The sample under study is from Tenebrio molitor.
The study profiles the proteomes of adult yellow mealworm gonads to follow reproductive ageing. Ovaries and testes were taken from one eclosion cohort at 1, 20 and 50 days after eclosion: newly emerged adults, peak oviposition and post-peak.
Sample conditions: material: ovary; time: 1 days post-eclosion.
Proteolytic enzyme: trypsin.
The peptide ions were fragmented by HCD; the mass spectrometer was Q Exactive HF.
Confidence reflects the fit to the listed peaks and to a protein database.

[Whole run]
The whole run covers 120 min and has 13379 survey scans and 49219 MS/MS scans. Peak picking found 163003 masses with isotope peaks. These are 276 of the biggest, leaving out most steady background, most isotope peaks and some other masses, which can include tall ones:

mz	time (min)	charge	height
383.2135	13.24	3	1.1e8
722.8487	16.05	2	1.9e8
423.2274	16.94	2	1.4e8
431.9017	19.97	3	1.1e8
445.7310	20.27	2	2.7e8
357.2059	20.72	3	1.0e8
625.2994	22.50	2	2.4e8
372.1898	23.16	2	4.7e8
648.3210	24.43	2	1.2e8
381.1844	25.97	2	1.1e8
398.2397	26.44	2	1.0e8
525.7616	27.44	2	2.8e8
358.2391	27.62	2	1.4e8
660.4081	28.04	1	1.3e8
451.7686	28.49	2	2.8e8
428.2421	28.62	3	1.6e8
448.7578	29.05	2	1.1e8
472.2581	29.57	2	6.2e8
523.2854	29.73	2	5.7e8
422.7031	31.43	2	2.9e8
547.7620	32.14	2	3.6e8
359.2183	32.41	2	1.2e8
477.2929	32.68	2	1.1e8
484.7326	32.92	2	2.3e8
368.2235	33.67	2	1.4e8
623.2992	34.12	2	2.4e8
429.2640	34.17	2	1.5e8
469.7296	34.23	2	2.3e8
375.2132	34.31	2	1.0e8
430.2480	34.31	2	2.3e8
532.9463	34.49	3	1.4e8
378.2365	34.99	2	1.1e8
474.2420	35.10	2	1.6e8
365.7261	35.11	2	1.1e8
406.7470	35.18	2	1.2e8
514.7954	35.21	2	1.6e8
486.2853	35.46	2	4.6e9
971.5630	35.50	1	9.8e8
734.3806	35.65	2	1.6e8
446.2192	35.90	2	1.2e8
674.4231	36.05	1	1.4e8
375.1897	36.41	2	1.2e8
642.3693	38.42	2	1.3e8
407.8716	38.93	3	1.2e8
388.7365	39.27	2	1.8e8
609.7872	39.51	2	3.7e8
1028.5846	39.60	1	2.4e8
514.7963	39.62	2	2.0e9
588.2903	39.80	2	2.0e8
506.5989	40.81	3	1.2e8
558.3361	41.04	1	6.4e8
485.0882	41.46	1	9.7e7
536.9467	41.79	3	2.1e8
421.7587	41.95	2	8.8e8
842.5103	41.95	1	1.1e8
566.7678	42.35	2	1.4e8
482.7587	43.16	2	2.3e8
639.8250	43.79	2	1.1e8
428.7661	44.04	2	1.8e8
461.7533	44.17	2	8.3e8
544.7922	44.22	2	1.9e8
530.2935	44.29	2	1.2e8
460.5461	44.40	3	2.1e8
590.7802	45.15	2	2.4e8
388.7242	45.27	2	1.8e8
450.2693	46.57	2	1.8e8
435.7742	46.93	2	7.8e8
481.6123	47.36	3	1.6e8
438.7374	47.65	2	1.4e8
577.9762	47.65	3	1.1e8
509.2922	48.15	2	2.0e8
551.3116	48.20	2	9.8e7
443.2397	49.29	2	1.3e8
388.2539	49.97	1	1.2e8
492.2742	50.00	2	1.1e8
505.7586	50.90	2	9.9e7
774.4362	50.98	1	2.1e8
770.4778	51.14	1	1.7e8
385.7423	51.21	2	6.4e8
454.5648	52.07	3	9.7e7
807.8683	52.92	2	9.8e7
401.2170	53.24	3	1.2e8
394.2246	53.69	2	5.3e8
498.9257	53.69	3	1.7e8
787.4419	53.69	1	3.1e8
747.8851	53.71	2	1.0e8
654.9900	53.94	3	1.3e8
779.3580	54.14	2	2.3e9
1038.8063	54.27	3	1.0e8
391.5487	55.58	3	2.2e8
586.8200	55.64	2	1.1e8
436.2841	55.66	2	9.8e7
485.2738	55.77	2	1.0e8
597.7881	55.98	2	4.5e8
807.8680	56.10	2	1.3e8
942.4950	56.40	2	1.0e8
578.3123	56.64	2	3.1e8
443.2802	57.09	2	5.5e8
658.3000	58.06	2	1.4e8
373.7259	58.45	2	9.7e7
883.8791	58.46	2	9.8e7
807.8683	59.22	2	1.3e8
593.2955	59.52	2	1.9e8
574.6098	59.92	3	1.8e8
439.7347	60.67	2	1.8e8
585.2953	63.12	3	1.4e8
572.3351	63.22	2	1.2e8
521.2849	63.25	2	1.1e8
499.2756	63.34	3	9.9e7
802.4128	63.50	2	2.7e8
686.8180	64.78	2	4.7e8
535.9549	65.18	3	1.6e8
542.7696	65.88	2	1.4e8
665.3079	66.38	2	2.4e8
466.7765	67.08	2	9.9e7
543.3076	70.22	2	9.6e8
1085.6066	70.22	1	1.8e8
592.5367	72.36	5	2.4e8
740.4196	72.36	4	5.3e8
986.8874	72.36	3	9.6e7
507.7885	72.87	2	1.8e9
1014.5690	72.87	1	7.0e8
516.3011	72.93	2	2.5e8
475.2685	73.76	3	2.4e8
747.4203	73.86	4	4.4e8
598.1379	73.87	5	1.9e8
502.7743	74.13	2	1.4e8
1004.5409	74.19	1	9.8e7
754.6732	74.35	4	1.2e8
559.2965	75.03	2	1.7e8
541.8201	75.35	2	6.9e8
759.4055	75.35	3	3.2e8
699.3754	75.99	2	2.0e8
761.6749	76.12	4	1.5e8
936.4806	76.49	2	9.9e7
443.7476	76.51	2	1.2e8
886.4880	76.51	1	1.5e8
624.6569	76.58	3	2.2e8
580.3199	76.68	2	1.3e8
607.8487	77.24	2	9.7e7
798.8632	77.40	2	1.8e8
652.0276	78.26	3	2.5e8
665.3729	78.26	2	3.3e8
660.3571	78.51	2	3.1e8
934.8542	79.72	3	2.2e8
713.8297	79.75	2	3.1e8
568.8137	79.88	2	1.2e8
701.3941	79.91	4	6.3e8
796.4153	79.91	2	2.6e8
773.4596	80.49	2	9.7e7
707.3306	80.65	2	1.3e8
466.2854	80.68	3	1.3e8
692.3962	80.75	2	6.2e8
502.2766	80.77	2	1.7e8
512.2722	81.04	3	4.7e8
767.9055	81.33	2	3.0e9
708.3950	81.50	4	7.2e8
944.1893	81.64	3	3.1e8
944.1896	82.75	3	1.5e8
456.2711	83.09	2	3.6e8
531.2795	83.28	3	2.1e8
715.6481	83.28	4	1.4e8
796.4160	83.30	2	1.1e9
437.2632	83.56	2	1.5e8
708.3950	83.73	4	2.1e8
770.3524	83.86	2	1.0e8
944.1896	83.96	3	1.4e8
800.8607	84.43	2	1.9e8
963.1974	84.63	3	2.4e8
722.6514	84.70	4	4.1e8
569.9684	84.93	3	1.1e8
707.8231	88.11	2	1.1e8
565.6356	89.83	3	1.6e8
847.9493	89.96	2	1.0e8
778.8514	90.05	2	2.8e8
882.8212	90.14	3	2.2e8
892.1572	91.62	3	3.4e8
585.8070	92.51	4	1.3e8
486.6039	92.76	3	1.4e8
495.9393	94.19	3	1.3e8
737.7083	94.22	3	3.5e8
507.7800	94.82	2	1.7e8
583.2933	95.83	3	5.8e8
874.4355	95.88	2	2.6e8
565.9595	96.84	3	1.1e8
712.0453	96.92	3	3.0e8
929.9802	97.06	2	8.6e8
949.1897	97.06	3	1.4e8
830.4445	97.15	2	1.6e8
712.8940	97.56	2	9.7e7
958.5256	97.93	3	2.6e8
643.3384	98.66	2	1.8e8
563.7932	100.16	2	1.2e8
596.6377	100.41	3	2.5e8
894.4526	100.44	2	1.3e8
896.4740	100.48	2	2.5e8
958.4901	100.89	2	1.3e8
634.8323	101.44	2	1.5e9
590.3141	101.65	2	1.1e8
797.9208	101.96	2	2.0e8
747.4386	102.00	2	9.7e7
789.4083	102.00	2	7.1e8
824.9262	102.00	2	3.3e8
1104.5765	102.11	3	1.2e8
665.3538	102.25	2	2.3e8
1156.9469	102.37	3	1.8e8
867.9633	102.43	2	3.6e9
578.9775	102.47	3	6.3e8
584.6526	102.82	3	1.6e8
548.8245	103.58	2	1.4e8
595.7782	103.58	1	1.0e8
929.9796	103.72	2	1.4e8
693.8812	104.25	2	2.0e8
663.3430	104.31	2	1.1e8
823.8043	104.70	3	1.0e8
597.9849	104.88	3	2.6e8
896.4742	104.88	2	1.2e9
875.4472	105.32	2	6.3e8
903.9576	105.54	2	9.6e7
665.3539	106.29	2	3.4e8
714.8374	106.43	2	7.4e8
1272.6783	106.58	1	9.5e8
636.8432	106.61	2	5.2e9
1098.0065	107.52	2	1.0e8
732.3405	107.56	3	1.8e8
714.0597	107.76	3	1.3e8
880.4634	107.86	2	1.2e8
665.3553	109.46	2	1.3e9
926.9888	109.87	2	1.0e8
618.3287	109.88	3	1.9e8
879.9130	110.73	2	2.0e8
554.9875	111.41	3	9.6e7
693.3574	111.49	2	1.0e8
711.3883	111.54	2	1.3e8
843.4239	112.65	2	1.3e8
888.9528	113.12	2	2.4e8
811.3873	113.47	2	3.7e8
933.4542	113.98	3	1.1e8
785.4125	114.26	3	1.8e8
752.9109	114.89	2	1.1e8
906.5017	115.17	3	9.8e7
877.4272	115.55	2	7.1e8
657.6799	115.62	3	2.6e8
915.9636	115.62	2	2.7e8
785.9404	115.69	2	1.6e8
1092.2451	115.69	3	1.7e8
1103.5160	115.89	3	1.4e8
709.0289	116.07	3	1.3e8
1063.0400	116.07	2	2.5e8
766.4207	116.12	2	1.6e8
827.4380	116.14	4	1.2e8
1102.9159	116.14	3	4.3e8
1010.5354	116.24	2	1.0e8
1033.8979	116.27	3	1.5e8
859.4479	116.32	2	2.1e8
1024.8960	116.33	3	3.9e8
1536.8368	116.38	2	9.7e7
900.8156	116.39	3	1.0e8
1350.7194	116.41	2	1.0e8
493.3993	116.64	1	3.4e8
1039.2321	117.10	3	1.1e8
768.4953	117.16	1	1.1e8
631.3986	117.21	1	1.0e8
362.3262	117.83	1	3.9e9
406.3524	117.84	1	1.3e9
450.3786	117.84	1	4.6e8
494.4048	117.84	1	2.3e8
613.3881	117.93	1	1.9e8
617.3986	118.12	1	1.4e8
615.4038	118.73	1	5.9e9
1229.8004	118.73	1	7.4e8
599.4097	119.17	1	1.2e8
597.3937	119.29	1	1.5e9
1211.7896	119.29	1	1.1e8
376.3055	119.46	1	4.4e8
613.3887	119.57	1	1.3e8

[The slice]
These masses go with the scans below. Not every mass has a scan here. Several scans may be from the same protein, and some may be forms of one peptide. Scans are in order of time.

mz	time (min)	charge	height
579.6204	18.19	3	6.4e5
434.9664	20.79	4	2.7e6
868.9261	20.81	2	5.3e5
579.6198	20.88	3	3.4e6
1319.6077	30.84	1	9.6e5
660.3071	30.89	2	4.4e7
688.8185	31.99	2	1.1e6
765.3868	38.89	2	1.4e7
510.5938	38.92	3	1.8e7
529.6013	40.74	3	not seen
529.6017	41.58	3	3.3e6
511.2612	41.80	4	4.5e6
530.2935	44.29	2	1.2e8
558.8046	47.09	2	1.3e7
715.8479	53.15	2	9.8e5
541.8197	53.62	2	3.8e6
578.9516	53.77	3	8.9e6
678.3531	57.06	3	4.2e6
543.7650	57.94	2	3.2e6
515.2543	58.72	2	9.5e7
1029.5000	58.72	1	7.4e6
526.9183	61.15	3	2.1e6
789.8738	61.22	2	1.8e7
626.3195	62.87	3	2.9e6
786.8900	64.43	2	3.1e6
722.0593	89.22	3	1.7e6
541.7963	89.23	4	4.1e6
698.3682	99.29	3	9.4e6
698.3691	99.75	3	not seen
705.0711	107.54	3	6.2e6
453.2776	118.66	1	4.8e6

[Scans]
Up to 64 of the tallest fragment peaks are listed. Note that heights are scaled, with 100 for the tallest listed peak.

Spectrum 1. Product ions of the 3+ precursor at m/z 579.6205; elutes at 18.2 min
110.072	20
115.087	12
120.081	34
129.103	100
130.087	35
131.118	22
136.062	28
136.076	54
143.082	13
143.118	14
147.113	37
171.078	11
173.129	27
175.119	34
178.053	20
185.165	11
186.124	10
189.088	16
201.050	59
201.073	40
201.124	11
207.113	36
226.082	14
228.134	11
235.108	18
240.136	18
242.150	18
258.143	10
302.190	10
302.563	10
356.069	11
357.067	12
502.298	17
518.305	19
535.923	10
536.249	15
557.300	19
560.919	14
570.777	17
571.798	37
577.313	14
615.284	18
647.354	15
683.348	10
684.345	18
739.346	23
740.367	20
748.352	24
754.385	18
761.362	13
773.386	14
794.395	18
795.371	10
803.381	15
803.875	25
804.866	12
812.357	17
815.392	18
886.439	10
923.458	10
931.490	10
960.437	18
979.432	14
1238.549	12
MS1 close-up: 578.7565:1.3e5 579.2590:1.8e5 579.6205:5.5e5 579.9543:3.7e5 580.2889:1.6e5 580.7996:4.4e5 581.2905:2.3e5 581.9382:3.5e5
What each peak is: 147.11 [y_1]; 518.31 [y_4]; 647.35 [y_5]; 923.46 [y_7]; 1238.55 [y_9]; 748.35 [y_11^2+]; 242.15 [b_2]; 129.10 [y_1-H2O]; 130.09 [y_1-NH3]; 739.35 [y_11-H2O^2+]; 803.38 [y_12-H2O^2+]; 803.88 [y_12-NH3^2+]; 120.08 [imm(F)]
Candidate sequences:
1) IQEKEE(cam)EFENTRK | 35%
2) IQEKE(cam)EEFENTRK | 30%
Source protein: Myosin heavy chain, muscle (GEV33_005107, A0A8J6HQ90), if the peptide is right

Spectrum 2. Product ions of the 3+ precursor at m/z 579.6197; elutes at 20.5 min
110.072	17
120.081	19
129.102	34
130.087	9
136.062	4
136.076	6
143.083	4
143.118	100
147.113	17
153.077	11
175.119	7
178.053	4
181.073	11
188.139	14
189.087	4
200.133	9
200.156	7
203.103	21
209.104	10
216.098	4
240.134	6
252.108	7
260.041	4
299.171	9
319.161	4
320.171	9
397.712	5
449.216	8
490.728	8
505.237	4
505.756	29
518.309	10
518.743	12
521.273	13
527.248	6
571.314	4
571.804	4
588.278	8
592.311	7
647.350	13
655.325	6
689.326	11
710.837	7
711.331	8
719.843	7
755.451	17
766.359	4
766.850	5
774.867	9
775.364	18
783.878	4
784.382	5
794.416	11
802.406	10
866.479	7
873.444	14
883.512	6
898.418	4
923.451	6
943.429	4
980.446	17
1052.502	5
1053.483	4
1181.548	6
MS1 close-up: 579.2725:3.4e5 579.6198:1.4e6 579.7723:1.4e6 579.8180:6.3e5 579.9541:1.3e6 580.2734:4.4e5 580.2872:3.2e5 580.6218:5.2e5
What each peak is: 147.11 [y_1]; 518.31 [y_4]; 647.35 [y_5]; 794.42 [y_6]; 397.71 [y_6^2+]; 923.45 [y_7]; 1052.50 [y_8]; 1181.55 [y_9]; 655.33 [y_10^2+]; 719.84 [y_11^2+]; 783.88 [y_12^2+]; 299.17 [b_2]; 943.43 [b_7]; 129.10 [y_1-H2O]; 130.09 [y_1-NH3]; 710.84 [y_11-H2O^2+]; 711.33 [y_11-NH3^2+]; 774.87 [y_12-H2O^2+]; 775.36 [y_12-NH3^2+]; 143.12 [a_1]; 216.10 [int NT]; 120.08 [imm(F)]; 784.38 [y_12^2+ isotope]
Candidate sequences:
1) (cam)-IQEKEEEFENTRK | 85%
Source protein: Myosin heavy chain, muscle (GEV33_005107, A0A8J6HQ90)

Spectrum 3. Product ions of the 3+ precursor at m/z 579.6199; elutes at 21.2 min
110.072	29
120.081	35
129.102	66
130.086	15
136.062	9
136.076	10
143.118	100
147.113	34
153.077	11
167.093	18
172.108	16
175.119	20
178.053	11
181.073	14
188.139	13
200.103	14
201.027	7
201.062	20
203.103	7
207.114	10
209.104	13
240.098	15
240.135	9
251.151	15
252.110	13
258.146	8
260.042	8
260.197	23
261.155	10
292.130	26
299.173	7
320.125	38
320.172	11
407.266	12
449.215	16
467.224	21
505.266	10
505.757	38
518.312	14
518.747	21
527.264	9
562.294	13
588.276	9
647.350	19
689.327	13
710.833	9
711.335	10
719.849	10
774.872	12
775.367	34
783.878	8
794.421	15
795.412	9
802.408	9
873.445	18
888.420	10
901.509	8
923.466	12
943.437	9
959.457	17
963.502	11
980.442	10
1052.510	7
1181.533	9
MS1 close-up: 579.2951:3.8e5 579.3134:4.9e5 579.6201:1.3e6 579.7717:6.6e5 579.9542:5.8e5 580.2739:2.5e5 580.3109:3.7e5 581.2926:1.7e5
The same precursor as scan 2. Shared peaks include that scan's y_4, y_5, y_6, y_7, y_8, y_9, y_11^2+ and y_12^2+.
What each peak is: 147.11 [y_1]; 518.31 [y_4]; 647.35 [y_5]; 794.42 [y_6]; 923.47 [y_7]; 1052.51 [y_8]; 1181.53 [y_9]; 719.85 [y_11^2+]; 783.88 [y_12^2+]; 299.17 [b_2]; 943.44 [b_7]; 129.10 [y_1-H2O]; 130.09 [y_1-NH3]; 710.83 [y_11-H2O^2+]; 711.34 [y_11-NH3^2+]; 774.87 [y_12-H2O^2+]; 775.37 [y_12-NH3^2+]; 143.12 [a_1]; 120.08 [imm(F)]
Candidate sequences:
1) (cam)-IQEKEEEFENTRK | 90%
Source protein: Myosin heavy chain, muscle (GEV33_005107, A0A8J6HQ90)

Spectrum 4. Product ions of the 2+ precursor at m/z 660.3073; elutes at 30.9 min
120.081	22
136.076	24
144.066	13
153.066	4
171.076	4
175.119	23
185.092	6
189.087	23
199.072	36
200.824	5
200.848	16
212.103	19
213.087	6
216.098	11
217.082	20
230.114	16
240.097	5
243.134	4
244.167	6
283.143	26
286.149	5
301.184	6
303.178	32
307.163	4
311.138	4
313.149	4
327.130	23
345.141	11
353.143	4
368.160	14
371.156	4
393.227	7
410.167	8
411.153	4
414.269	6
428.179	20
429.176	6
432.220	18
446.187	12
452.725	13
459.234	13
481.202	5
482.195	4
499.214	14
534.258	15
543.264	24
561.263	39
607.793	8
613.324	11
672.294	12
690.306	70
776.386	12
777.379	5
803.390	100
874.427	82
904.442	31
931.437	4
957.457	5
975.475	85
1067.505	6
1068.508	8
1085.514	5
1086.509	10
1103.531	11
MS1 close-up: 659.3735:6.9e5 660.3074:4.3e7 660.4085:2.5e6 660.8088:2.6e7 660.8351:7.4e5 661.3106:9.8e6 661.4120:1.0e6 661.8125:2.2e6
What each peak is: 175.12 [y_1]; 303.18 [y_2]; 432.22 [y_3]; 561.26 [y_4]; 690.31 [y_5]; 803.39 [y_6]; 874.43 [y_7]; 975.48 [y_8]; 1103.53 [y_9]; 217.08 [b_2]; 345.14 [b_3]; 446.19 [b_4]; 286.15 [y_2-NH3]; 672.29 [y_5-H2O]; 957.46 [y_8-H2O]; 1085.51 [y_9-H2O]; 1086.51 [y_9-NH3]; 543.26 [y_9-H2O^2+]; 199.07 [b_2-H2O]; 327.13 [b_3-H2O]; 428.18 [b_4-H2O]; 499.21 [b_5-H2O]; 189.09 [a_2]; 212.10 [int TQ-H2O]; 230.11 [int TQ]; 243.13 [int LE]
Candidate sequences:
1) DTQTALEEEQR | 99%
Source protein: Myosin heavy chain, muscle (GEV33_005107, A0A8J6HQ90)

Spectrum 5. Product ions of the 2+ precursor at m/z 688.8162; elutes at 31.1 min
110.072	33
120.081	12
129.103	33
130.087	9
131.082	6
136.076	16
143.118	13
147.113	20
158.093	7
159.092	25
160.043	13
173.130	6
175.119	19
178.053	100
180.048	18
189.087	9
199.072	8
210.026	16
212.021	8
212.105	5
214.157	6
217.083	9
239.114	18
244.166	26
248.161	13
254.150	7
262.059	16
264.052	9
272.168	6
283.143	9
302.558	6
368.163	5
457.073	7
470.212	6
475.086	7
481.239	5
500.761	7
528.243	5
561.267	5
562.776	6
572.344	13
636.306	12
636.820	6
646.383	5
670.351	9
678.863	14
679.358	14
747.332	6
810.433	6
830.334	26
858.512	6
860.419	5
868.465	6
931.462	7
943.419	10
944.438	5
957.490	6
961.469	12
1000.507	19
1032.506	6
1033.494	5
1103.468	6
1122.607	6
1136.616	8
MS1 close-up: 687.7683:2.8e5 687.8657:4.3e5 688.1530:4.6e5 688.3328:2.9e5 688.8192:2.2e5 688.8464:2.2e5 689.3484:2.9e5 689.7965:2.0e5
What each peak is: 175.12 [y_1]; 561.27 [y_4]; 747.33 [y_5]; 860.42 [y_6]; 931.46 [y_7]; 1032.51 [y_8]; 217.08 [b_2]; 158.09 [y_1-NH3]; 199.07 [b_2-H2O]; 189.09 [a_2]
Candidate sequences:
1) DTQTALE(cam)EEQR | 35%
Source protein: Myosin heavy chain, muscle (GEV33_005107, A0A8J6HQ90), if the peptide is right

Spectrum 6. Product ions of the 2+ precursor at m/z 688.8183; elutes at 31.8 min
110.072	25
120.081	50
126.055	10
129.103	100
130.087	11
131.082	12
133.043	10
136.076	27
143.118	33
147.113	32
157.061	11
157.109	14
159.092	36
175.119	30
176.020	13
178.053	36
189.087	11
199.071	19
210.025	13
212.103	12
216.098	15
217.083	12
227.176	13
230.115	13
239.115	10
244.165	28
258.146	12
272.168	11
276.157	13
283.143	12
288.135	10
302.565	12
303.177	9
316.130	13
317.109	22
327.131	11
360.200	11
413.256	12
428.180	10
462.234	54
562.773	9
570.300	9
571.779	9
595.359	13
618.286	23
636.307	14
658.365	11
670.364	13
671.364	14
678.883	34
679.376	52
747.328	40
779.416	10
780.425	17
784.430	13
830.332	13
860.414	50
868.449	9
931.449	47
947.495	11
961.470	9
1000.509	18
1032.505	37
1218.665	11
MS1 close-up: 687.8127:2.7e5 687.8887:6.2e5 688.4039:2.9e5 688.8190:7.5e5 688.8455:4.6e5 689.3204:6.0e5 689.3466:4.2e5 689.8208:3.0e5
What each peak is: 175.12 [y_1]; 303.18 [y_2]; 618.29 [y_4]; 747.33 [y_5]; 860.41 [y_6]; 931.45 [y_7]; 1032.51 [y_8]; 217.08 [b_2]; 157.11 [y_1-H2O]; 571.78 [y_9-H2O^2+]; 199.07 [b_2-H2O]; 327.13 [b_3-H2O]; 428.18 [b_4-H2O]; 189.09 [a_2]
Candidate sequences:
1) DTQTALEE(cam)EQR | 40%
2) DTQTALEEE(cam)QR | 35%
Source protein: Myosin heavy chain, muscle (GEV33_005107, A0A8J6HQ90), if the peptide is right

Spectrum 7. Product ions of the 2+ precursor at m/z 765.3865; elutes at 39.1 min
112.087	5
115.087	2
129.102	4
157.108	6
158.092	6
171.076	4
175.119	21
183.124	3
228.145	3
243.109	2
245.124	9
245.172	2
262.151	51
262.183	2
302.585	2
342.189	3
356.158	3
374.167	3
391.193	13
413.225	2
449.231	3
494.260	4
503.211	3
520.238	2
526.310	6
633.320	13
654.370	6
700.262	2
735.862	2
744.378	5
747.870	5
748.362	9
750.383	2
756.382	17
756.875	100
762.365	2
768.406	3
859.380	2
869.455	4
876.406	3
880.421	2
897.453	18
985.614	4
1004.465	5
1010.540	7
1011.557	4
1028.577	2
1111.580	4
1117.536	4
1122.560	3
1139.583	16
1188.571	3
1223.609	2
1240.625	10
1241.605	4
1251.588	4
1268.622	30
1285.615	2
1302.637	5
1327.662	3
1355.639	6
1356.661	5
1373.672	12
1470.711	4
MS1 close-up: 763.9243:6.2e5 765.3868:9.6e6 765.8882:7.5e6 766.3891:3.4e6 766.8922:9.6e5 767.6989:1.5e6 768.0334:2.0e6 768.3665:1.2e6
What each peak is: 175.12 [y_1]; 262.15 [y_2]; 391.19 [y_3]; 520.24 [y_4]; 633.32 [y_5]; 762.37 [y_6]; 876.41 [y_7]; 1004.47 [y_8]; 1117.54 [y_9]; 1302.64 [y_11]; 1373.67 [y_12]; 228.15 [b_2]; 342.19 [b_3]; 413.23 [b_4]; 526.31 [b_5]; 654.37 [b_6]; 768.41 [b_7]; 897.45 [b_8]; 449.23 [b_8^2+]; 1010.54 [b_9]; 1139.58 [b_10]; 1268.62 [b_11]; 157.11 [y_1-H2O]; 158.09 [y_1-NH3]; 245.12 [y_2-NH3]; 374.17 [y_3-NH3]; 503.21 [y_4-NH3]; 859.38 [y_7-NH3]; 1285.62 [y_11-NH3]; 880.42 [b_8-NH3]; 1122.56 [b_10-NH3]; 1251.59 [b_11-NH3]; 869.46 [a_8]; 1111.58 [a_10]; 1240.63 [a_11]; 756.38 [precursor-H2O^2+]; 756.88 [precursor-NH3^2+]; 243.11 [int QN]; 112.09 [imm(R-NH3)]
Candidate sequences:
1) RANALQNELEESR | 99%
Source protein: Myosin heavy chain, muscle (GEV33_005107, A0A8J6HQ90)

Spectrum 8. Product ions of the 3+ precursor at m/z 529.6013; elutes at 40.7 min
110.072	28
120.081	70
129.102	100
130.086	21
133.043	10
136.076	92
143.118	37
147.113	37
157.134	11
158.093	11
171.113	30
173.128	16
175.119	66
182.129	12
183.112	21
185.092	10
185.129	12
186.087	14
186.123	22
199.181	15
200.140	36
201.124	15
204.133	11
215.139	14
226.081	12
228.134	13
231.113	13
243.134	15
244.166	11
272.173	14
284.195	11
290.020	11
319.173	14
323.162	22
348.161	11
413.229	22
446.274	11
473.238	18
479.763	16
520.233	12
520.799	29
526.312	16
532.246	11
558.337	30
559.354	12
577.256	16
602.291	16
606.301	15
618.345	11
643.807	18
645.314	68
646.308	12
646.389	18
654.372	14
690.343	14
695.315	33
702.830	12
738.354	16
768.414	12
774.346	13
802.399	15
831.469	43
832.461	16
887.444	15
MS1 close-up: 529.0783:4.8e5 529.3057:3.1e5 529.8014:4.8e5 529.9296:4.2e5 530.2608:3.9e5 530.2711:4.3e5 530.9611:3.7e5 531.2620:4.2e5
What each peak is: 175.12 [y_1]; 577.26 [y_4]; 690.34 [y_5]; 413.23 [b_4]; 526.31 [b_5]; 654.37 [b_6]; 768.41 [b_7]; 158.09 [y_1-NH3]; 319.17 [b_6-NH3^2+]
Candidate sequences:
1) RANALQNELEE(cam)SR | 15%
2) RANALQNELE(cam)ESR | 15%
Source protein: Myosin heavy chain, muscle (GEV33_005107, A0A8J6HQ90), if the peptide is right

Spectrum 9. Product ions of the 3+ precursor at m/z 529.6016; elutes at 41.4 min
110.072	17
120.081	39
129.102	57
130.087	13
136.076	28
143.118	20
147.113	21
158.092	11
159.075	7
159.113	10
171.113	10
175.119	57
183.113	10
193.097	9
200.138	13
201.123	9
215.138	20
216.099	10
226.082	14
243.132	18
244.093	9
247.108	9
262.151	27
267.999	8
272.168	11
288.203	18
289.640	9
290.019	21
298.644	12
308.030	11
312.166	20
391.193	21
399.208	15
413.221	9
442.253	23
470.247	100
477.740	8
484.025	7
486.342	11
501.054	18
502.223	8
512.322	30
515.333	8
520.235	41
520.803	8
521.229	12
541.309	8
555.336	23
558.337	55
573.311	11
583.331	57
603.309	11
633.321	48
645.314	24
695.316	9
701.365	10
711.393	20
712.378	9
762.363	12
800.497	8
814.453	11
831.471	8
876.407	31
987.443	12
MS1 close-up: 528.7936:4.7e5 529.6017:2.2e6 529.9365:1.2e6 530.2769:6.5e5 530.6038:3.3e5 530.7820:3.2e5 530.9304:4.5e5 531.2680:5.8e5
Compared with scan 7, this peptide measures about 57.02 Da heavier. The peaks in common include scan 7's y_1, y_2, y_3, y_4, y_5, y_6 and y_7. Shifted by that mass, divided by the ion's charge: scan 7's b_3 to 399.21, b_4 to 470.25, b_5 to 583.33, b_6 to 711.39, b_8^2+ to 477.74.
What each peak is: 175.12 [y_1]; 262.15 [y_2]; 391.19 [y_3]; 520.24 [y_4]; 633.32 [y_5]; 762.36 [y_6]; 876.41 [y_7]; 399.21 [b_3]; 470.25 [b_4]; 583.33 [b_5]; 711.39 [b_6]; 413.22 [b_7^2+]; 477.74 [b_8^2+]; 158.09 [y_1-NH3]; 502.22 [y_4-H2O]; 987.44 [y_8-NH3]; 442.25 [a_4]; 555.34 [a_5]
Candidate sequences:
1) (cam)-RANALQNELEESR | 70%
Source protein: Myosin heavy chain, muscle (GEV33_005107, A0A8J6HQ90), if the peptide is right

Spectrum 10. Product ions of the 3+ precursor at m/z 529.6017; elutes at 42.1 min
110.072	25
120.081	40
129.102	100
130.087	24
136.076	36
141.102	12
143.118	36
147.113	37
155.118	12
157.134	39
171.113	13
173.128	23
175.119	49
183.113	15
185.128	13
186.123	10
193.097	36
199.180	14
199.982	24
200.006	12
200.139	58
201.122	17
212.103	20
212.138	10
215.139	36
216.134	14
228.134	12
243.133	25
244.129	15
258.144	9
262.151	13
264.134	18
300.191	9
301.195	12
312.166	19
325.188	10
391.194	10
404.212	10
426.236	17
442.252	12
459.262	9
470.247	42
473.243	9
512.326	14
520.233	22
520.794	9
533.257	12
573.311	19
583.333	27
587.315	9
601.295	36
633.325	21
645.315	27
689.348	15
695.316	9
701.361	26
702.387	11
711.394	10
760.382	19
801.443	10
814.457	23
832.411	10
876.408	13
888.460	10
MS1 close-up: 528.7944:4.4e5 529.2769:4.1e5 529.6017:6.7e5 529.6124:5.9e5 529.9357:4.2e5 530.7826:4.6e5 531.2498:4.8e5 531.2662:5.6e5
Against scan 7, this peptide measures about 57.02 Da heavier. Recurring here: scan 7's y_1, y_2, y_3, y_4, y_5 and y_7. Moved by the same mass: scan 7's b_4 to 470.25, b_5 to 583.33, b_6 to 711.39.
What each peak is: 175.12 [y_1]; 262.15 [y_2]; 391.19 [y_3]; 520.23 [y_4]; 633.33 [y_5]; 876.41 [y_7]; 470.25 [b_4]; 583.33 [b_5]; 711.39 [b_6]; 404.21 [b_7-H2O^2+]; 442.25 [a_4]
Candidate sequences:
1) (cam)-RANALQNELEESR | 55%
Source protein: Myosin heavy chain, muscle (GEV33_005107, A0A8J6HQ90), if the peptide is right

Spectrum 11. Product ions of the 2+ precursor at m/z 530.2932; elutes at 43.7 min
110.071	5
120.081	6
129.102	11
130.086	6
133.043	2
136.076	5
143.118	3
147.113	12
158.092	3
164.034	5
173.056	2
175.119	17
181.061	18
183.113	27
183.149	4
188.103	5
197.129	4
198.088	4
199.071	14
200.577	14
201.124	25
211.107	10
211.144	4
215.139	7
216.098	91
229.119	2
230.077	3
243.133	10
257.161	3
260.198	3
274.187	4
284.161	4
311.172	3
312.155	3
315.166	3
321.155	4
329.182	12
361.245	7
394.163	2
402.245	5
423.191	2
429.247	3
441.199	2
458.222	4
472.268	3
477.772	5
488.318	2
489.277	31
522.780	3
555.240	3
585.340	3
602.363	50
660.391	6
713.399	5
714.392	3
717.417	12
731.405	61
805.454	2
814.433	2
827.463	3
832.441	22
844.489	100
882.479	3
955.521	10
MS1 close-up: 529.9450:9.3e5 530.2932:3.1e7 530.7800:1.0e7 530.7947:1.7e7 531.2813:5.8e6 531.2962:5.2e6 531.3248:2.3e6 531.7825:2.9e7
What each peak is: 175.12 [y_1]; 274.19 [y_2]; 402.25 [y_3]; 489.28 [y_4]; 602.36 [y_5]; 731.41 [y_6]; 844.49 [y_7]; 216.10 [b_2]; 329.18 [b_3]; 458.22 [b_4]; 158.09 [y_1-NH3]; 257.16 [y_2-NH3]; 585.34 [y_5-NH3]; 713.40 [y_6-H2O]; 827.46 [y_7-NH3]; 955.52 [y_8-NH3]; 477.77 [y_8-H2O^2+]; 198.09 [b_2-H2O]; 199.07 [b_2-NH3]; 311.17 [b_3-H2O]; 312.16 [b_3-NH3]; 441.20 [b_4-NH3]; 188.10 [a_2]; 183.11 [int LS-H2O]; 201.12 [int LS]; 215.14 [int LE-CO]; 243.13 [int LE]; 315.17 [int SQV]
Candidate sequences:
1) SQLELSQVR | 99%
Source protein: Myosin heavy chain, muscle (GEV33_005107, A0A8J6HQ90)

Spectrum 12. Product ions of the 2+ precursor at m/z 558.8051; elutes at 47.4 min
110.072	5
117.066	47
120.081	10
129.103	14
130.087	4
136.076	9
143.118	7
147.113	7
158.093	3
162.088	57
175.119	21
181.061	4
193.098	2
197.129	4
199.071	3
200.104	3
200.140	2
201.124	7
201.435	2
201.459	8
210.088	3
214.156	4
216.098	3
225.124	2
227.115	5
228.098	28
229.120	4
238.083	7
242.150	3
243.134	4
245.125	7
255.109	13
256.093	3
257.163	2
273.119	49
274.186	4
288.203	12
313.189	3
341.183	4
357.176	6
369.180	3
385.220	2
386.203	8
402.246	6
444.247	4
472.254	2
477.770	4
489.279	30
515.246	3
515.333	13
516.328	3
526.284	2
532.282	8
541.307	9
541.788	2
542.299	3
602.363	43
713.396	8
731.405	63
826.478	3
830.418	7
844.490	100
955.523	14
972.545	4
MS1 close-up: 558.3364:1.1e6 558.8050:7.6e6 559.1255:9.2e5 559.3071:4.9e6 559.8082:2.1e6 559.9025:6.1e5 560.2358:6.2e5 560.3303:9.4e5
Relative to scan 11, the neutral mass is about 57.02 Da heavier. The peaks in common include scan 11's y_1, y_2, y_3, y_4, y_5, y_6 and y_7. Shifted by that mass: that scan's b_2 to 273.12, b_3 to 386.20, b_4 to 515.25.
What each peak is: 175.12 [y_1]; 274.19 [y_2]; 402.25 [y_3]; 489.28 [y_4]; 602.36 [y_5]; 731.41 [y_6]; 844.49 [y_7]; 972.55 [y_8]; 273.12 [b_2]; 386.20 [b_3]; 515.25 [b_4]; 158.09 [y_1-NH3]; 257.16 [y_2-NH3]; 385.22 [y_3-NH3]; 472.25 [y_4-NH3]; 713.40 [y_6-H2O]; 826.48 [y_7-H2O]; 955.52 [y_8-NH3]; 477.77 [y_8-H2O^2+]; 255.11 [b_2-H2O]; 256.09 [b_2-NH3]; 369.18 [b_3-NH3]; 117.07 [a_1]; 245.13 [a_2]; 201.12 [int LS]; 214.16 [int QL-CO]; 216.10 [int SQ]; 225.12 [int LE-H2O]; 242.15 [int QL]; 243.13 [int LE]
Candidate sequences:
1) (cam)-SQLELSQVR | 85%
Source protein: Myosin heavy chain, muscle (GEV33_005107, A0A8J6HQ90)

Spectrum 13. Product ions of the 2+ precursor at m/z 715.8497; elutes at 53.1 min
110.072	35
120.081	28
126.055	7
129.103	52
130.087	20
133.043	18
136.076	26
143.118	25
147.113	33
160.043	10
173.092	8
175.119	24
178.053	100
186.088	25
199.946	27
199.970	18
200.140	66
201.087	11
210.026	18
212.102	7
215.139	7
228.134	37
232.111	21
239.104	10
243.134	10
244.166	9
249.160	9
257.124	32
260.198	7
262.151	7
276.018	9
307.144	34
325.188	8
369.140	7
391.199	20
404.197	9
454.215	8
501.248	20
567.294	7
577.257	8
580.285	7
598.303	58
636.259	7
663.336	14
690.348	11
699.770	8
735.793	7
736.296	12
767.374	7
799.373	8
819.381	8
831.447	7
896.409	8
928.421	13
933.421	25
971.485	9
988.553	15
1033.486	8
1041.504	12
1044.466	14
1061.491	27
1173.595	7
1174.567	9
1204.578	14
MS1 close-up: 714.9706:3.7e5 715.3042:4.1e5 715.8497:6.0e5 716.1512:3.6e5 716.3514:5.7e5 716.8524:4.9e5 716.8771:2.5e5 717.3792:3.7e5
Compared with scan 7, the neutral mass is about 99.07 Da lighter. Shared peaks include scan 7's y_1, y_2 and y_3.
What each peak is: 175.12 [y_1]; 262.15 [y_2]; 391.20 [y_3]; 577.26 [y_4]; 690.35 [y_5]; 819.38 [y_6]; 933.42 [y_7]; 1061.49 [y_8]; 1174.57 [y_9]; 186.09 [b_2]; 257.12 [b_3]; 1044.47 [y_8-NH3]
Candidate sequences:
1) ANALQNELE(cam)ESR | 65%
2) ANALQNELEE(cam)SR | 10%
Source protein: Myosin heavy chain, muscle (GEV33_005107, A0A8J6HQ90), if the peptide is right

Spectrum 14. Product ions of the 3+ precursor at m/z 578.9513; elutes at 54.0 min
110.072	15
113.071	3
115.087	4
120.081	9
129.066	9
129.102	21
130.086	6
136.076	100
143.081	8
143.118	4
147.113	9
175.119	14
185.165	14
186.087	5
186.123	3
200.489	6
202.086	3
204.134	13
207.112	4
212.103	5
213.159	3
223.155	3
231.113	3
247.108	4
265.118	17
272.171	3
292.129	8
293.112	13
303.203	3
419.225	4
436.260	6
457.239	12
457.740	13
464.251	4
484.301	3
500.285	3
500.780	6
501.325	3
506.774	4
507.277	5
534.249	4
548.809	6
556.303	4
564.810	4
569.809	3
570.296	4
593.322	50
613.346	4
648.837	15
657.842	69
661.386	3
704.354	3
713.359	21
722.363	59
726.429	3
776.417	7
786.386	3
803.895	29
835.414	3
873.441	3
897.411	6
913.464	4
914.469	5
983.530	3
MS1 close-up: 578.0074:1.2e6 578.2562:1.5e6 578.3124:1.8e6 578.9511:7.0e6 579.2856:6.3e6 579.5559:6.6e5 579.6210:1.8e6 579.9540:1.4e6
What each peak is: 175.12 [y_1]; 501.33 [y_4]; 436.26 [y_7^2+]; 500.78 [y_8^2+]; 564.81 [y_9^2+]; 593.32 [y_10^2+]; 657.84 [y_11^2+]; 722.36 [y_12^2+]; 803.90 [y_13^2+]; 129.07 [b_2]; 292.13 [b_3]; 484.30 [y_4-NH3]; 613.35 [y_5-NH3]; 726.43 [y_6-NH3]; 983.53 [y_8-NH3]; 648.84 [y_11-H2O^2+]; 713.36 [y_12-H2O^2+]; 186.09 [int GQ]; 265.12 [int YE-CO]; 293.11 [int YE]; 136.08 [imm(Y)]
Candidate sequences:
1) GAYEEGQEQLEAVRR | 99%
Source protein: Myosin heavy chain, muscle (GEV33_005107, A0A8J6HQ90)

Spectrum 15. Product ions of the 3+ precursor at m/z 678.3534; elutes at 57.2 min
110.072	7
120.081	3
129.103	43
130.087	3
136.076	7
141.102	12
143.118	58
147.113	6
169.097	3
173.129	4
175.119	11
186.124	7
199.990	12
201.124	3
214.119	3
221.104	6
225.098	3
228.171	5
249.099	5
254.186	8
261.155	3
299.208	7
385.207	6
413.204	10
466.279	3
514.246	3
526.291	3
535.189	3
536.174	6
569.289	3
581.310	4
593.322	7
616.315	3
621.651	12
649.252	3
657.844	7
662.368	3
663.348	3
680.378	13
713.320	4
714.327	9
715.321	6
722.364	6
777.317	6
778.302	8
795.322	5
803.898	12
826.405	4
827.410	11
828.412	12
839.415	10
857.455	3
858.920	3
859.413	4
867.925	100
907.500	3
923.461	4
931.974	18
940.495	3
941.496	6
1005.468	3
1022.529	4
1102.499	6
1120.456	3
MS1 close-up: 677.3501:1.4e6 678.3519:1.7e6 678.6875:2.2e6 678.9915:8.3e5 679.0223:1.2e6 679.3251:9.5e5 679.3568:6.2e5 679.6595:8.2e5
Against scan 14, the neutral mass is about 298.21 Da heavier. Recurring here: that scan's y_1, y_10^2+, y_11^2+, y_12^2+ and y_13^2+.
What each peak is: 175.12 [y_1]; 593.32 [y_10^2+]; 657.84 [y_11^2+]; 722.36 [y_12^2+]; 803.90 [y_13^2+]; 839.42 [y_14^2+]; 867.93 [y_15^2+]; 931.97 [y_16^2+]; 621.65 [y_16^3+]; 299.21 [b_2]; 858.92 [y_15-H2O^2+]; 859.41 [y_15-NH3^2+]; 923.46 [y_16-NH3^2+]; 141.10 [b_2-H2O^2+]; 143.12 [a_1]; 186.12 [int KG]; 136.08 [imm(Y)]
Candidate sequences:
1) (cam)-LKGAYEEGQEQLEAVRR | 80%
Source protein: Myosin heavy chain, muscle (GEV33_005107, A0A8J6HQ90), if the peptide is right

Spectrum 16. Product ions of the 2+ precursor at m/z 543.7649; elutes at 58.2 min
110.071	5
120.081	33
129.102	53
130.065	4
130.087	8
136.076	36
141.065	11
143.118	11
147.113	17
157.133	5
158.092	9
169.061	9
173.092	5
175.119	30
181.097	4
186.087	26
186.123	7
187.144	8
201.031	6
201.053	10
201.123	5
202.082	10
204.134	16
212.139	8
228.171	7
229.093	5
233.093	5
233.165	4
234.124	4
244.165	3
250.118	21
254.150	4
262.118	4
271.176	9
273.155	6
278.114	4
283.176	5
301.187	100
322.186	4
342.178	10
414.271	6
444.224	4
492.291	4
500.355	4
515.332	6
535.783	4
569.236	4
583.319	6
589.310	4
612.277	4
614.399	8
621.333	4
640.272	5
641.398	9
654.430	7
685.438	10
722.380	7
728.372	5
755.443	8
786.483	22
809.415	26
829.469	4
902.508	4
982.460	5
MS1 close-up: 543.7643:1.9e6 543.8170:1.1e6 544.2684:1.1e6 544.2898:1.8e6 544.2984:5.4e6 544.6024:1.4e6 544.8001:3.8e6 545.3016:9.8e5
What each peak is: 175.12 [y_1]; 322.19 [y_2]; 621.33 [y_4]; 722.38 [y_5]; 809.42 [y_6]; 278.11 [b_2]; 158.09 [y_1-NH3]; 250.12 [a_2]; 120.08 [imm(F)]; 136.08 [imm(Y)]
Candidate sequences:
1) NYSTE(cam)LFR | 60%
Source protein: Myosin heavy chain, muscle (GEV33_005107, A0A8J6HQ90), if the peptide is right

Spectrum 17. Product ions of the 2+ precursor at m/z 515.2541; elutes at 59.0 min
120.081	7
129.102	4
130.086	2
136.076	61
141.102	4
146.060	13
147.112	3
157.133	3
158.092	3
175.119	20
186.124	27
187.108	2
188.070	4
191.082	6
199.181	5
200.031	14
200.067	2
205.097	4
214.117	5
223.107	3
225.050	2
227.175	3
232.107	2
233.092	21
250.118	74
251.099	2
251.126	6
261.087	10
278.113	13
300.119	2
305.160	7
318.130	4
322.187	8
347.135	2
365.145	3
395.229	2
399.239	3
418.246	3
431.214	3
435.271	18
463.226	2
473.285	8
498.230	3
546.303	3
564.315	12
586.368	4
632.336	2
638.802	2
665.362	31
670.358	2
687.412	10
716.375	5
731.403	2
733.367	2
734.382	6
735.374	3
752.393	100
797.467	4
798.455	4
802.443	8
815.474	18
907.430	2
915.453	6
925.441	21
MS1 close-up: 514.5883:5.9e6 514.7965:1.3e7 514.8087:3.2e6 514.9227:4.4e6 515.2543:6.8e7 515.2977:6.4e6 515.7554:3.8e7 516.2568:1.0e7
What each peak is: 175.12 [y_1]; 322.19 [y_2]; 435.27 [y_3]; 564.32 [y_4]; 665.36 [y_5]; 752.39 [y_6]; 915.45 [y_7]; 278.11 [b_2]; 365.15 [b_3]; 158.09 [y_1-NH3]; 305.16 [y_2-NH3]; 418.25 [y_3-NH3]; 546.30 [y_4-H2O]; 734.38 [y_6-H2O]; 735.37 [y_6-NH3]; 261.09 [b_2-NH3]; 347.14 [b_3-H2O]; 250.12 [a_2]; 300.12 [int STE-H2O]; 318.13 [int STE]; 431.21 [int STEL]; 120.08 [imm(F)]; 136.08 [imm(Y)]
Candidate sequences:
1) NYSTELFR | 99%
Source protein: Myosin heavy chain, muscle (GEV33_005107, A0A8J6HQ90)

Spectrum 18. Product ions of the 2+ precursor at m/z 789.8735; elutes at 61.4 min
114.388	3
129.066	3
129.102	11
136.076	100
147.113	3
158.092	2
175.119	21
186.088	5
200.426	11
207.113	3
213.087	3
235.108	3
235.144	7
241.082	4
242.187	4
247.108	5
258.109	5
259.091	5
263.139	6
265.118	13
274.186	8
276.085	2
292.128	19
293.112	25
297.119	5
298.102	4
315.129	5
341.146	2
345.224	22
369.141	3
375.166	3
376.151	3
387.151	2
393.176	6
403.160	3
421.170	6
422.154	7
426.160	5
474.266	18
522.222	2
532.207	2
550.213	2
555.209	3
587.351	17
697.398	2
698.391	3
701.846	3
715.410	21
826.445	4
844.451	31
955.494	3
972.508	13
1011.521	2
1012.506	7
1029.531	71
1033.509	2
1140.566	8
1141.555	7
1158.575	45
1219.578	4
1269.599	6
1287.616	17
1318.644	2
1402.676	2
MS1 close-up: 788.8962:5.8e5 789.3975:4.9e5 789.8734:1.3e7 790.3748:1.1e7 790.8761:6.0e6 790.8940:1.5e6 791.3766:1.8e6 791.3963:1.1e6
Against scan 14, the neutral mass is about 156.10 Da lighter. Shared peaks include scan 14's b_2, b_3 and y_1. Moved by the same mass: that scan's y_4 to 345.22 (y_3 here).
What each peak is: 175.12 [y_1]; 274.19 [y_2]; 345.22 [y_3]; 474.27 [y_4]; 587.35 [y_5]; 715.41 [y_6]; 844.45 [y_7]; 972.51 [y_8]; 1029.53 [y_9]; 1158.58 [y_10]; 1287.62 [y_11]; 129.07 [b_2]; 292.13 [b_3]; 421.17 [b_4]; 550.21 [b_5]; 158.09 [y_1-NH3]; 697.40 [y_6-H2O]; 826.45 [y_7-H2O]; 1011.52 [y_9-H2O]; 1012.51 [y_9-NH3]; 1140.57 [y_10-H2O]; 1141.56 [y_10-NH3]; 1269.60 [y_11-H2O]; 403.16 [b_4-H2O]; 532.21 [b_5-H2O]; 393.18 [a_4]; 522.22 [a_5]; 186.09 [int GQ]; 207.11 [int AY-CO]; 235.11 [int AY]; 241.08 [int EE-H2O]; 258.11 [int QE]; 259.09 [int EE]; 265.12 [int YE-CO]; 293.11 [int YE]; 297.12 [int EGQ-H2O]; 315.13 [int EGQ]; 422.15 [int YEE]; 136.08 [imm(Y)]
Candidate sequences:
1) GAYEEGQEQLEAVR | 99%
Source protein: Myosin heavy chain, muscle (GEV33_005107, A0A8J6HQ90)

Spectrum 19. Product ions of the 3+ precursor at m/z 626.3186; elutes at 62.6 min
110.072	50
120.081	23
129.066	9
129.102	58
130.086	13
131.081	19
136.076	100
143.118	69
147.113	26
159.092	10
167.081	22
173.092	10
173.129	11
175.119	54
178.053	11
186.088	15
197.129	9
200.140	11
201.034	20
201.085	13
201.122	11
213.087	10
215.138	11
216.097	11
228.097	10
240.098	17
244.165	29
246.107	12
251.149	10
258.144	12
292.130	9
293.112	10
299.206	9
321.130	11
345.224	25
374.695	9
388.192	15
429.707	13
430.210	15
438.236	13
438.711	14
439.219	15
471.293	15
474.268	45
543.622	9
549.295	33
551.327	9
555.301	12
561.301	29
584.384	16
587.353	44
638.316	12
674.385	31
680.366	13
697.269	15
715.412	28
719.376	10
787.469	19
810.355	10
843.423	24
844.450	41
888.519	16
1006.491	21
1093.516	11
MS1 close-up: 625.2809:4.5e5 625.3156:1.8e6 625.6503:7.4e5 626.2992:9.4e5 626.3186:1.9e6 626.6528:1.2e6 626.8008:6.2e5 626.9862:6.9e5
Compared with scan 18, this peptide measures about 298.20 Da heavier. Shared peaks include scan 18's y_1, y_3, y_4, y_5, y_6 and y_7. Moved by the same mass: that scan's b_4 to 719.38 (b_6 here).
What each peak is: 175.12 [y_1]; 345.22 [y_3]; 474.27 [y_4]; 587.35 [y_5]; 715.41 [y_6]; 844.45 [y_7]; 299.21 [b_2]; 719.38 [b_6]; 143.12 [a_1]; 292.13 [int GAY]; 136.08 [imm(Y)]
Candidate sequences:
1) (cam)-LKGAYEEGQEQLEAVR | 60%
2) LKGAYE(cam)EGQEQLEAVR | 10%
3) LK(cam)GAYEEGQEQLEAVR | 5%
Source protein: Myosin heavy chain, muscle (GEV33_005107, A0A8J6HQ90), if the peptide is right

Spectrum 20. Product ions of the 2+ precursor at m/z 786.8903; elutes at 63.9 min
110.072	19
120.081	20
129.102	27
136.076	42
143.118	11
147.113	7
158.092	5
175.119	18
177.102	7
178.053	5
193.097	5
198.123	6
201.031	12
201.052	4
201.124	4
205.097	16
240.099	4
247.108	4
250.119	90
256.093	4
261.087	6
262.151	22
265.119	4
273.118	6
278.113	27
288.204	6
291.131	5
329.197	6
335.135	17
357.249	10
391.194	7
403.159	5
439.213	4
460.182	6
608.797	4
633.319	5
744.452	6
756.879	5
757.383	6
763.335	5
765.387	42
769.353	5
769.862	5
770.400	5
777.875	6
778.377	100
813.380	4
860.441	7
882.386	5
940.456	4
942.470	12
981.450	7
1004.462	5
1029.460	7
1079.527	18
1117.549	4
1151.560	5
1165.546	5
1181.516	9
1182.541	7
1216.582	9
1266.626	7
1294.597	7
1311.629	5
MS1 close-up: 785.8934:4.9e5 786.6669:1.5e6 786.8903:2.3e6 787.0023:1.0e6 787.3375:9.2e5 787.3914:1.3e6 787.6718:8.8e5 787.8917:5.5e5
Relative to scan 7, the neutral mass is about 43.01 Da heavier. Shared peaks include scan 7's y_1, y_2, y_3, y_5, y_8 and y_9. Moved by the same mass: that scan's b_8 to 940.46, b_11 to 1311.63.
What each peak is: 175.12 [y_1]; 262.15 [y_2]; 391.19 [y_3]; 633.32 [y_5]; 1004.46 [y_8]; 1117.55 [y_9]; 940.46 [b_8]; 1311.63 [b_11]; 158.09 [y_1-NH3]; 1294.60 [b_11-NH3]; 778.38 [precursor-NH3^2+]
Candidate sequences:
1) (carb)-RANALQNELEESR | 60%
Source protein: Myosin heavy chain, muscle (GEV33_005107, A0A8J6HQ90), if the peptide is right

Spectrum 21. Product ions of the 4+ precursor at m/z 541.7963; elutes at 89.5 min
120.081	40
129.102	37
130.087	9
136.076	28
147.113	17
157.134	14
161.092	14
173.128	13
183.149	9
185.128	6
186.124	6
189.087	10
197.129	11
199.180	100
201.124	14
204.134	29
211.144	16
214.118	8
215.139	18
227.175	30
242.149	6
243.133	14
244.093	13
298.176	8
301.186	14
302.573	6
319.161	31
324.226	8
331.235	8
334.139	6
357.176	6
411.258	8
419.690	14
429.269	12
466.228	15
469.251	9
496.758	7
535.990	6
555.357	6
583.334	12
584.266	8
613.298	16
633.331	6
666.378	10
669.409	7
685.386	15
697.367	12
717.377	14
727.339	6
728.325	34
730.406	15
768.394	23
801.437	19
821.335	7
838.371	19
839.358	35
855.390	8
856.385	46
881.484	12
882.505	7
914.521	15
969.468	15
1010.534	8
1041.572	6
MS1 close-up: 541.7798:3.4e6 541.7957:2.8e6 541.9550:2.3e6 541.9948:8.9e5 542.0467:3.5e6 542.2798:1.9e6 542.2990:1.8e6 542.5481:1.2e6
What each peak is: 147.11 [y_1]; 469.25 [y_4]; 697.37 [y_6]; 768.39 [y_7]; 881.48 [y_8]; 1010.53 [y_9]; 129.10 [b_2^2+]; 685.39 [b_6]; 1041.57 [b_9]; 130.09 [y_1-NH3]; 496.76 [y_9-H2O^2+]; 633.33 [b_11-H2O^2+]
Candidate sequences:
1) KKLEADINELEIALDHANK | 99%
Source protein: Myosin heavy chain, muscle (GEV33_005107, A0A8J6HQ90)

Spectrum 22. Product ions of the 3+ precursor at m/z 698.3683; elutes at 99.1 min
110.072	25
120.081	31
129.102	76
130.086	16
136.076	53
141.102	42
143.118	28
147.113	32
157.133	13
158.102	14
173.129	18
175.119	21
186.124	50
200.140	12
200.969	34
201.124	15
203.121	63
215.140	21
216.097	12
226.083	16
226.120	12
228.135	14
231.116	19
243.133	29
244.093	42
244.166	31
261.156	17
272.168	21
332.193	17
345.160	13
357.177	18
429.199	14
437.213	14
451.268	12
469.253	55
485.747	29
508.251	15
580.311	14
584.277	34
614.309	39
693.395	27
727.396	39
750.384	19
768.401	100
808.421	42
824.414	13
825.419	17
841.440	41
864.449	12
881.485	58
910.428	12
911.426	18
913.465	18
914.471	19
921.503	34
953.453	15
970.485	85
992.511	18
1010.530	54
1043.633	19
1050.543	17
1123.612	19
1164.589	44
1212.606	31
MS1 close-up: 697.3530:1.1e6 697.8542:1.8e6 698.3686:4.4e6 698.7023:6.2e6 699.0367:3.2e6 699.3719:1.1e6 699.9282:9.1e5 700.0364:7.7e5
Compared with scan 21, this peptide measures about 71.07 Da lighter. Recurring here: scan 21's y_1, y_4, y_7, y_8 and y_9. Moved by the same mass: that scan's b_6 to 614.31 (b_5 here), b_9 to 970.49 (b_8 here).
What each peak is: 147.11 [y_1]; 261.16 [y_2]; 332.19 [y_3]; 469.25 [y_4]; 584.28 [y_5]; 768.40 [y_7]; 881.49 [y_8]; 1010.53 [y_9]; 1123.61 [y_10]; 186.12 [b_1]; 614.31 [b_5]; 727.40 [b_6]; 841.44 [b_7]; 970.49 [b_8]; 485.75 [b_8^2+]; 1212.61 [b_10]; 129.10 [y_1-H2O]; 130.09 [y_1-NH3]; 750.38 [y_7-H2O]; 864.45 [y_8-NH3]; 992.51 [y_9-H2O]; 141.10 [b_2-H2O^2+]; 824.41 [b_7-NH3]; 953.45 [b_8-NH3]; 200.14 [int IN-CO]; 215.14 [int LE-CO]; 216.10 [int NE-CO]; 226.08 [int NE-H2O]; 228.14 [int IN]; 243.13 [int LE]; 244.09 [int NE]; 357.18 [int INE]; 429.20 [int LEAD]; 437.21 [int ALDH]; 110.07 [imm(H)]
Candidate sequences:
1) (cam)-KLEADINELEIALDHANK | 65%
2) K(cam)LEADINELEIALDHANK | 10%
3) KLE(cam)ADINELEIALDHANK | 5%
4) KLEAD(cam)INELEIALDHANK | 5%
Source protein: Myosin heavy chain, muscle (GEV33_005107, A0A8J6HQ90)

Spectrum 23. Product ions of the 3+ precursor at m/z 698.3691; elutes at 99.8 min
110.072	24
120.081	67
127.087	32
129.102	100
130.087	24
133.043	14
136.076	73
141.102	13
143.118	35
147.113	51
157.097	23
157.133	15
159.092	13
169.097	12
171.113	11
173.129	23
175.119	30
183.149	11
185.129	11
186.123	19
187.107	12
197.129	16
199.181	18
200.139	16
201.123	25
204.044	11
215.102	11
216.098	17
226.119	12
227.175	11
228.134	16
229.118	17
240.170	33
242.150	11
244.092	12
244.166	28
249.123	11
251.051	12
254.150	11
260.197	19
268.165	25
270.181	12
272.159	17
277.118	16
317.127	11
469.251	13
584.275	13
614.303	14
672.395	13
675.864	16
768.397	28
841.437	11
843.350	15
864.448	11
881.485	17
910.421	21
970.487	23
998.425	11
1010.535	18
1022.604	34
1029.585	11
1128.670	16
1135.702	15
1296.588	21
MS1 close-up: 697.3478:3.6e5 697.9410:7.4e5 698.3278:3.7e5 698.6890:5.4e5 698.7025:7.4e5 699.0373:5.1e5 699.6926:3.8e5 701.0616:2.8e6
Against scan 21, this peptide measures about 71.07 Da lighter. The peaks in common include scan 21's y_1, y_4, y_7, y_8 and y_9. Shifted by that mass: scan 21's b_6 to 614.30 (b_5 here), b_9 to 970.49 (b_8 here).
What each peak is: 147.11 [y_1]; 469.25 [y_4]; 584.28 [y_5]; 768.40 [y_7]; 881.49 [y_8]; 1010.54 [y_9]; 186.12 [b_1]; 614.30 [b_5]; 841.44 [b_7]; 970.49 [b_8]; 129.10 [y_1-H2O]; 130.09 [y_1-NH3]; 864.45 [y_8-NH3]; 141.10 [b_2-H2O^2+]; 110.07 [imm(H)]
Candidate sequences:
1) (cam)-KLEADINELEIALDHANK | 60%
2) K(cam)LEADINELEIALDHANK | 5%
3) KLE(cam)ADINELEIALDHANK | 5%
Source protein: Myosin heavy chain, muscle (GEV33_005107, A0A8J6HQ90), if the peptide is right

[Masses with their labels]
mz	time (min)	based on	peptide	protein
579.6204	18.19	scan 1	IQEKEE(cam)EFENTRK (only a guess)	Myosin heavy chain, muscle (A0A8J6HQ90), if the peptide is right
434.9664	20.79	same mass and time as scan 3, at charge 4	(cam)-IQEKEEEFENTRK	Myosin heavy chain, muscle (A0A8J6HQ90)
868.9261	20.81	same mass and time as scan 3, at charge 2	(cam)-IQEKEEEFENTRK	Myosin heavy chain, muscle (A0A8J6HQ90)
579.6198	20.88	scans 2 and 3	(cam)-IQEKEEEFENTRK	Myosin heavy chain, muscle (A0A8J6HQ90)
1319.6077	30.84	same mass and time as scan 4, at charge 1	DTQTALEEEQR	Myosin heavy chain, muscle (A0A8J6HQ90)
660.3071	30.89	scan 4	DTQTALEEEQR	Myosin heavy chain, muscle (A0A8J6HQ90)
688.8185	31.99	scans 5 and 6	DTQTALEE(cam)EQR (only a guess)	Myosin heavy chain, muscle (A0A8J6HQ90), if the peptide is right
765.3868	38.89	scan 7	RANALQNELEESR	Myosin heavy chain, muscle (A0A8J6HQ90)
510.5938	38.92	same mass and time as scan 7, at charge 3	RANALQNELEESR	Myosin heavy chain, muscle (A0A8J6HQ90)
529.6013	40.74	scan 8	RANALQNELEE(cam)SR (only a guess)	Myosin heavy chain, muscle (A0A8J6HQ90), if the peptide is right
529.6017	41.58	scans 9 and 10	(cam)-RANALQNELEESR (uncertain)	Myosin heavy chain, muscle (A0A8J6HQ90), if the peptide is right
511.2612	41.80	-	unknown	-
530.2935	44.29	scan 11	SQLELSQVR	Myosin heavy chain, muscle (A0A8J6HQ90)
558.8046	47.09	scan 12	(cam)-SQLELSQVR	Myosin heavy chain, muscle (A0A8J6HQ90)
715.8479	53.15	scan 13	ANALQNELE(cam)ESR (uncertain)	Myosin heavy chain, muscle (A0A8J6HQ90), if the peptide is right
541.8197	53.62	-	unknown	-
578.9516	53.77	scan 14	GAYEEGQEQLEAVRR	Myosin heavy chain, muscle (A0A8J6HQ90)
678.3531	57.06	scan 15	(cam)-LKGAYEEGQEQLEAVRR (uncertain)	Myosin heavy chain, muscle (A0A8J6HQ90), if the peptide is right
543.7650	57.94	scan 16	NYSTE(cam)LFR (uncertain)	Myosin heavy chain, muscle (A0A8J6HQ90), if the peptide is right
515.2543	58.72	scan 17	NYSTELFR	Myosin heavy chain, muscle (A0A8J6HQ90)
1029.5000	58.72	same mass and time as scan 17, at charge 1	NYSTELFR	Myosin heavy chain, muscle (A0A8J6HQ90)
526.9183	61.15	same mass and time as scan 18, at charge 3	GAYEEGQEQLEAVR	Myosin heavy chain, muscle (A0A8J6HQ90)
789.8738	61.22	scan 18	GAYEEGQEQLEAVR	Myosin heavy chain, muscle (A0A8J6HQ90)
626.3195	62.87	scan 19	(cam)-LKGAYEEGQEQLEAVR (uncertain)	Myosin heavy chain, muscle (A0A8J6HQ90), if the peptide is right
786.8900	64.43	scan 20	(carb)-RANALQNELEESR (uncertain)	Myosin heavy chain, muscle (A0A8J6HQ90), if the peptide is right
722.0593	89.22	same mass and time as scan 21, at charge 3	KKLEADINELEIALDHANK	Myosin heavy chain, muscle (A0A8J6HQ90)
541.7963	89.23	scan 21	KKLEADINELEIALDHANK	Myosin heavy chain, muscle (A0A8J6HQ90)
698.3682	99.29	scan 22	(cam)-KLEADINELEIALDHANK (site uncertain)	Myosin heavy chain, muscle (A0A8J6HQ90)
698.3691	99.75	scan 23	(cam)-KLEADINELEIALDHANK (uncertain)	Myosin heavy chain, muscle (A0A8J6HQ90), if the peptide is right
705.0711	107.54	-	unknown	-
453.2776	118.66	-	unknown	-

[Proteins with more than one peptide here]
- Scans 2, 3, 4, 7, 11, 12, 14, 17, 18, 21 and 22: 9 peptides of Myosin heavy chain, muscle (GEV33_005107, A0A8J6HQ90). These scans cover residues 1878-1885, 1888-1902, 1963-1971, 1978-1990, 2018-2036, 2054-2064 and 2079-2091 of its 2370 residues. Scans 1, 5, 6, 8, 9, 10, 13, 15, 16, 19, 20 and 23 may belong here too.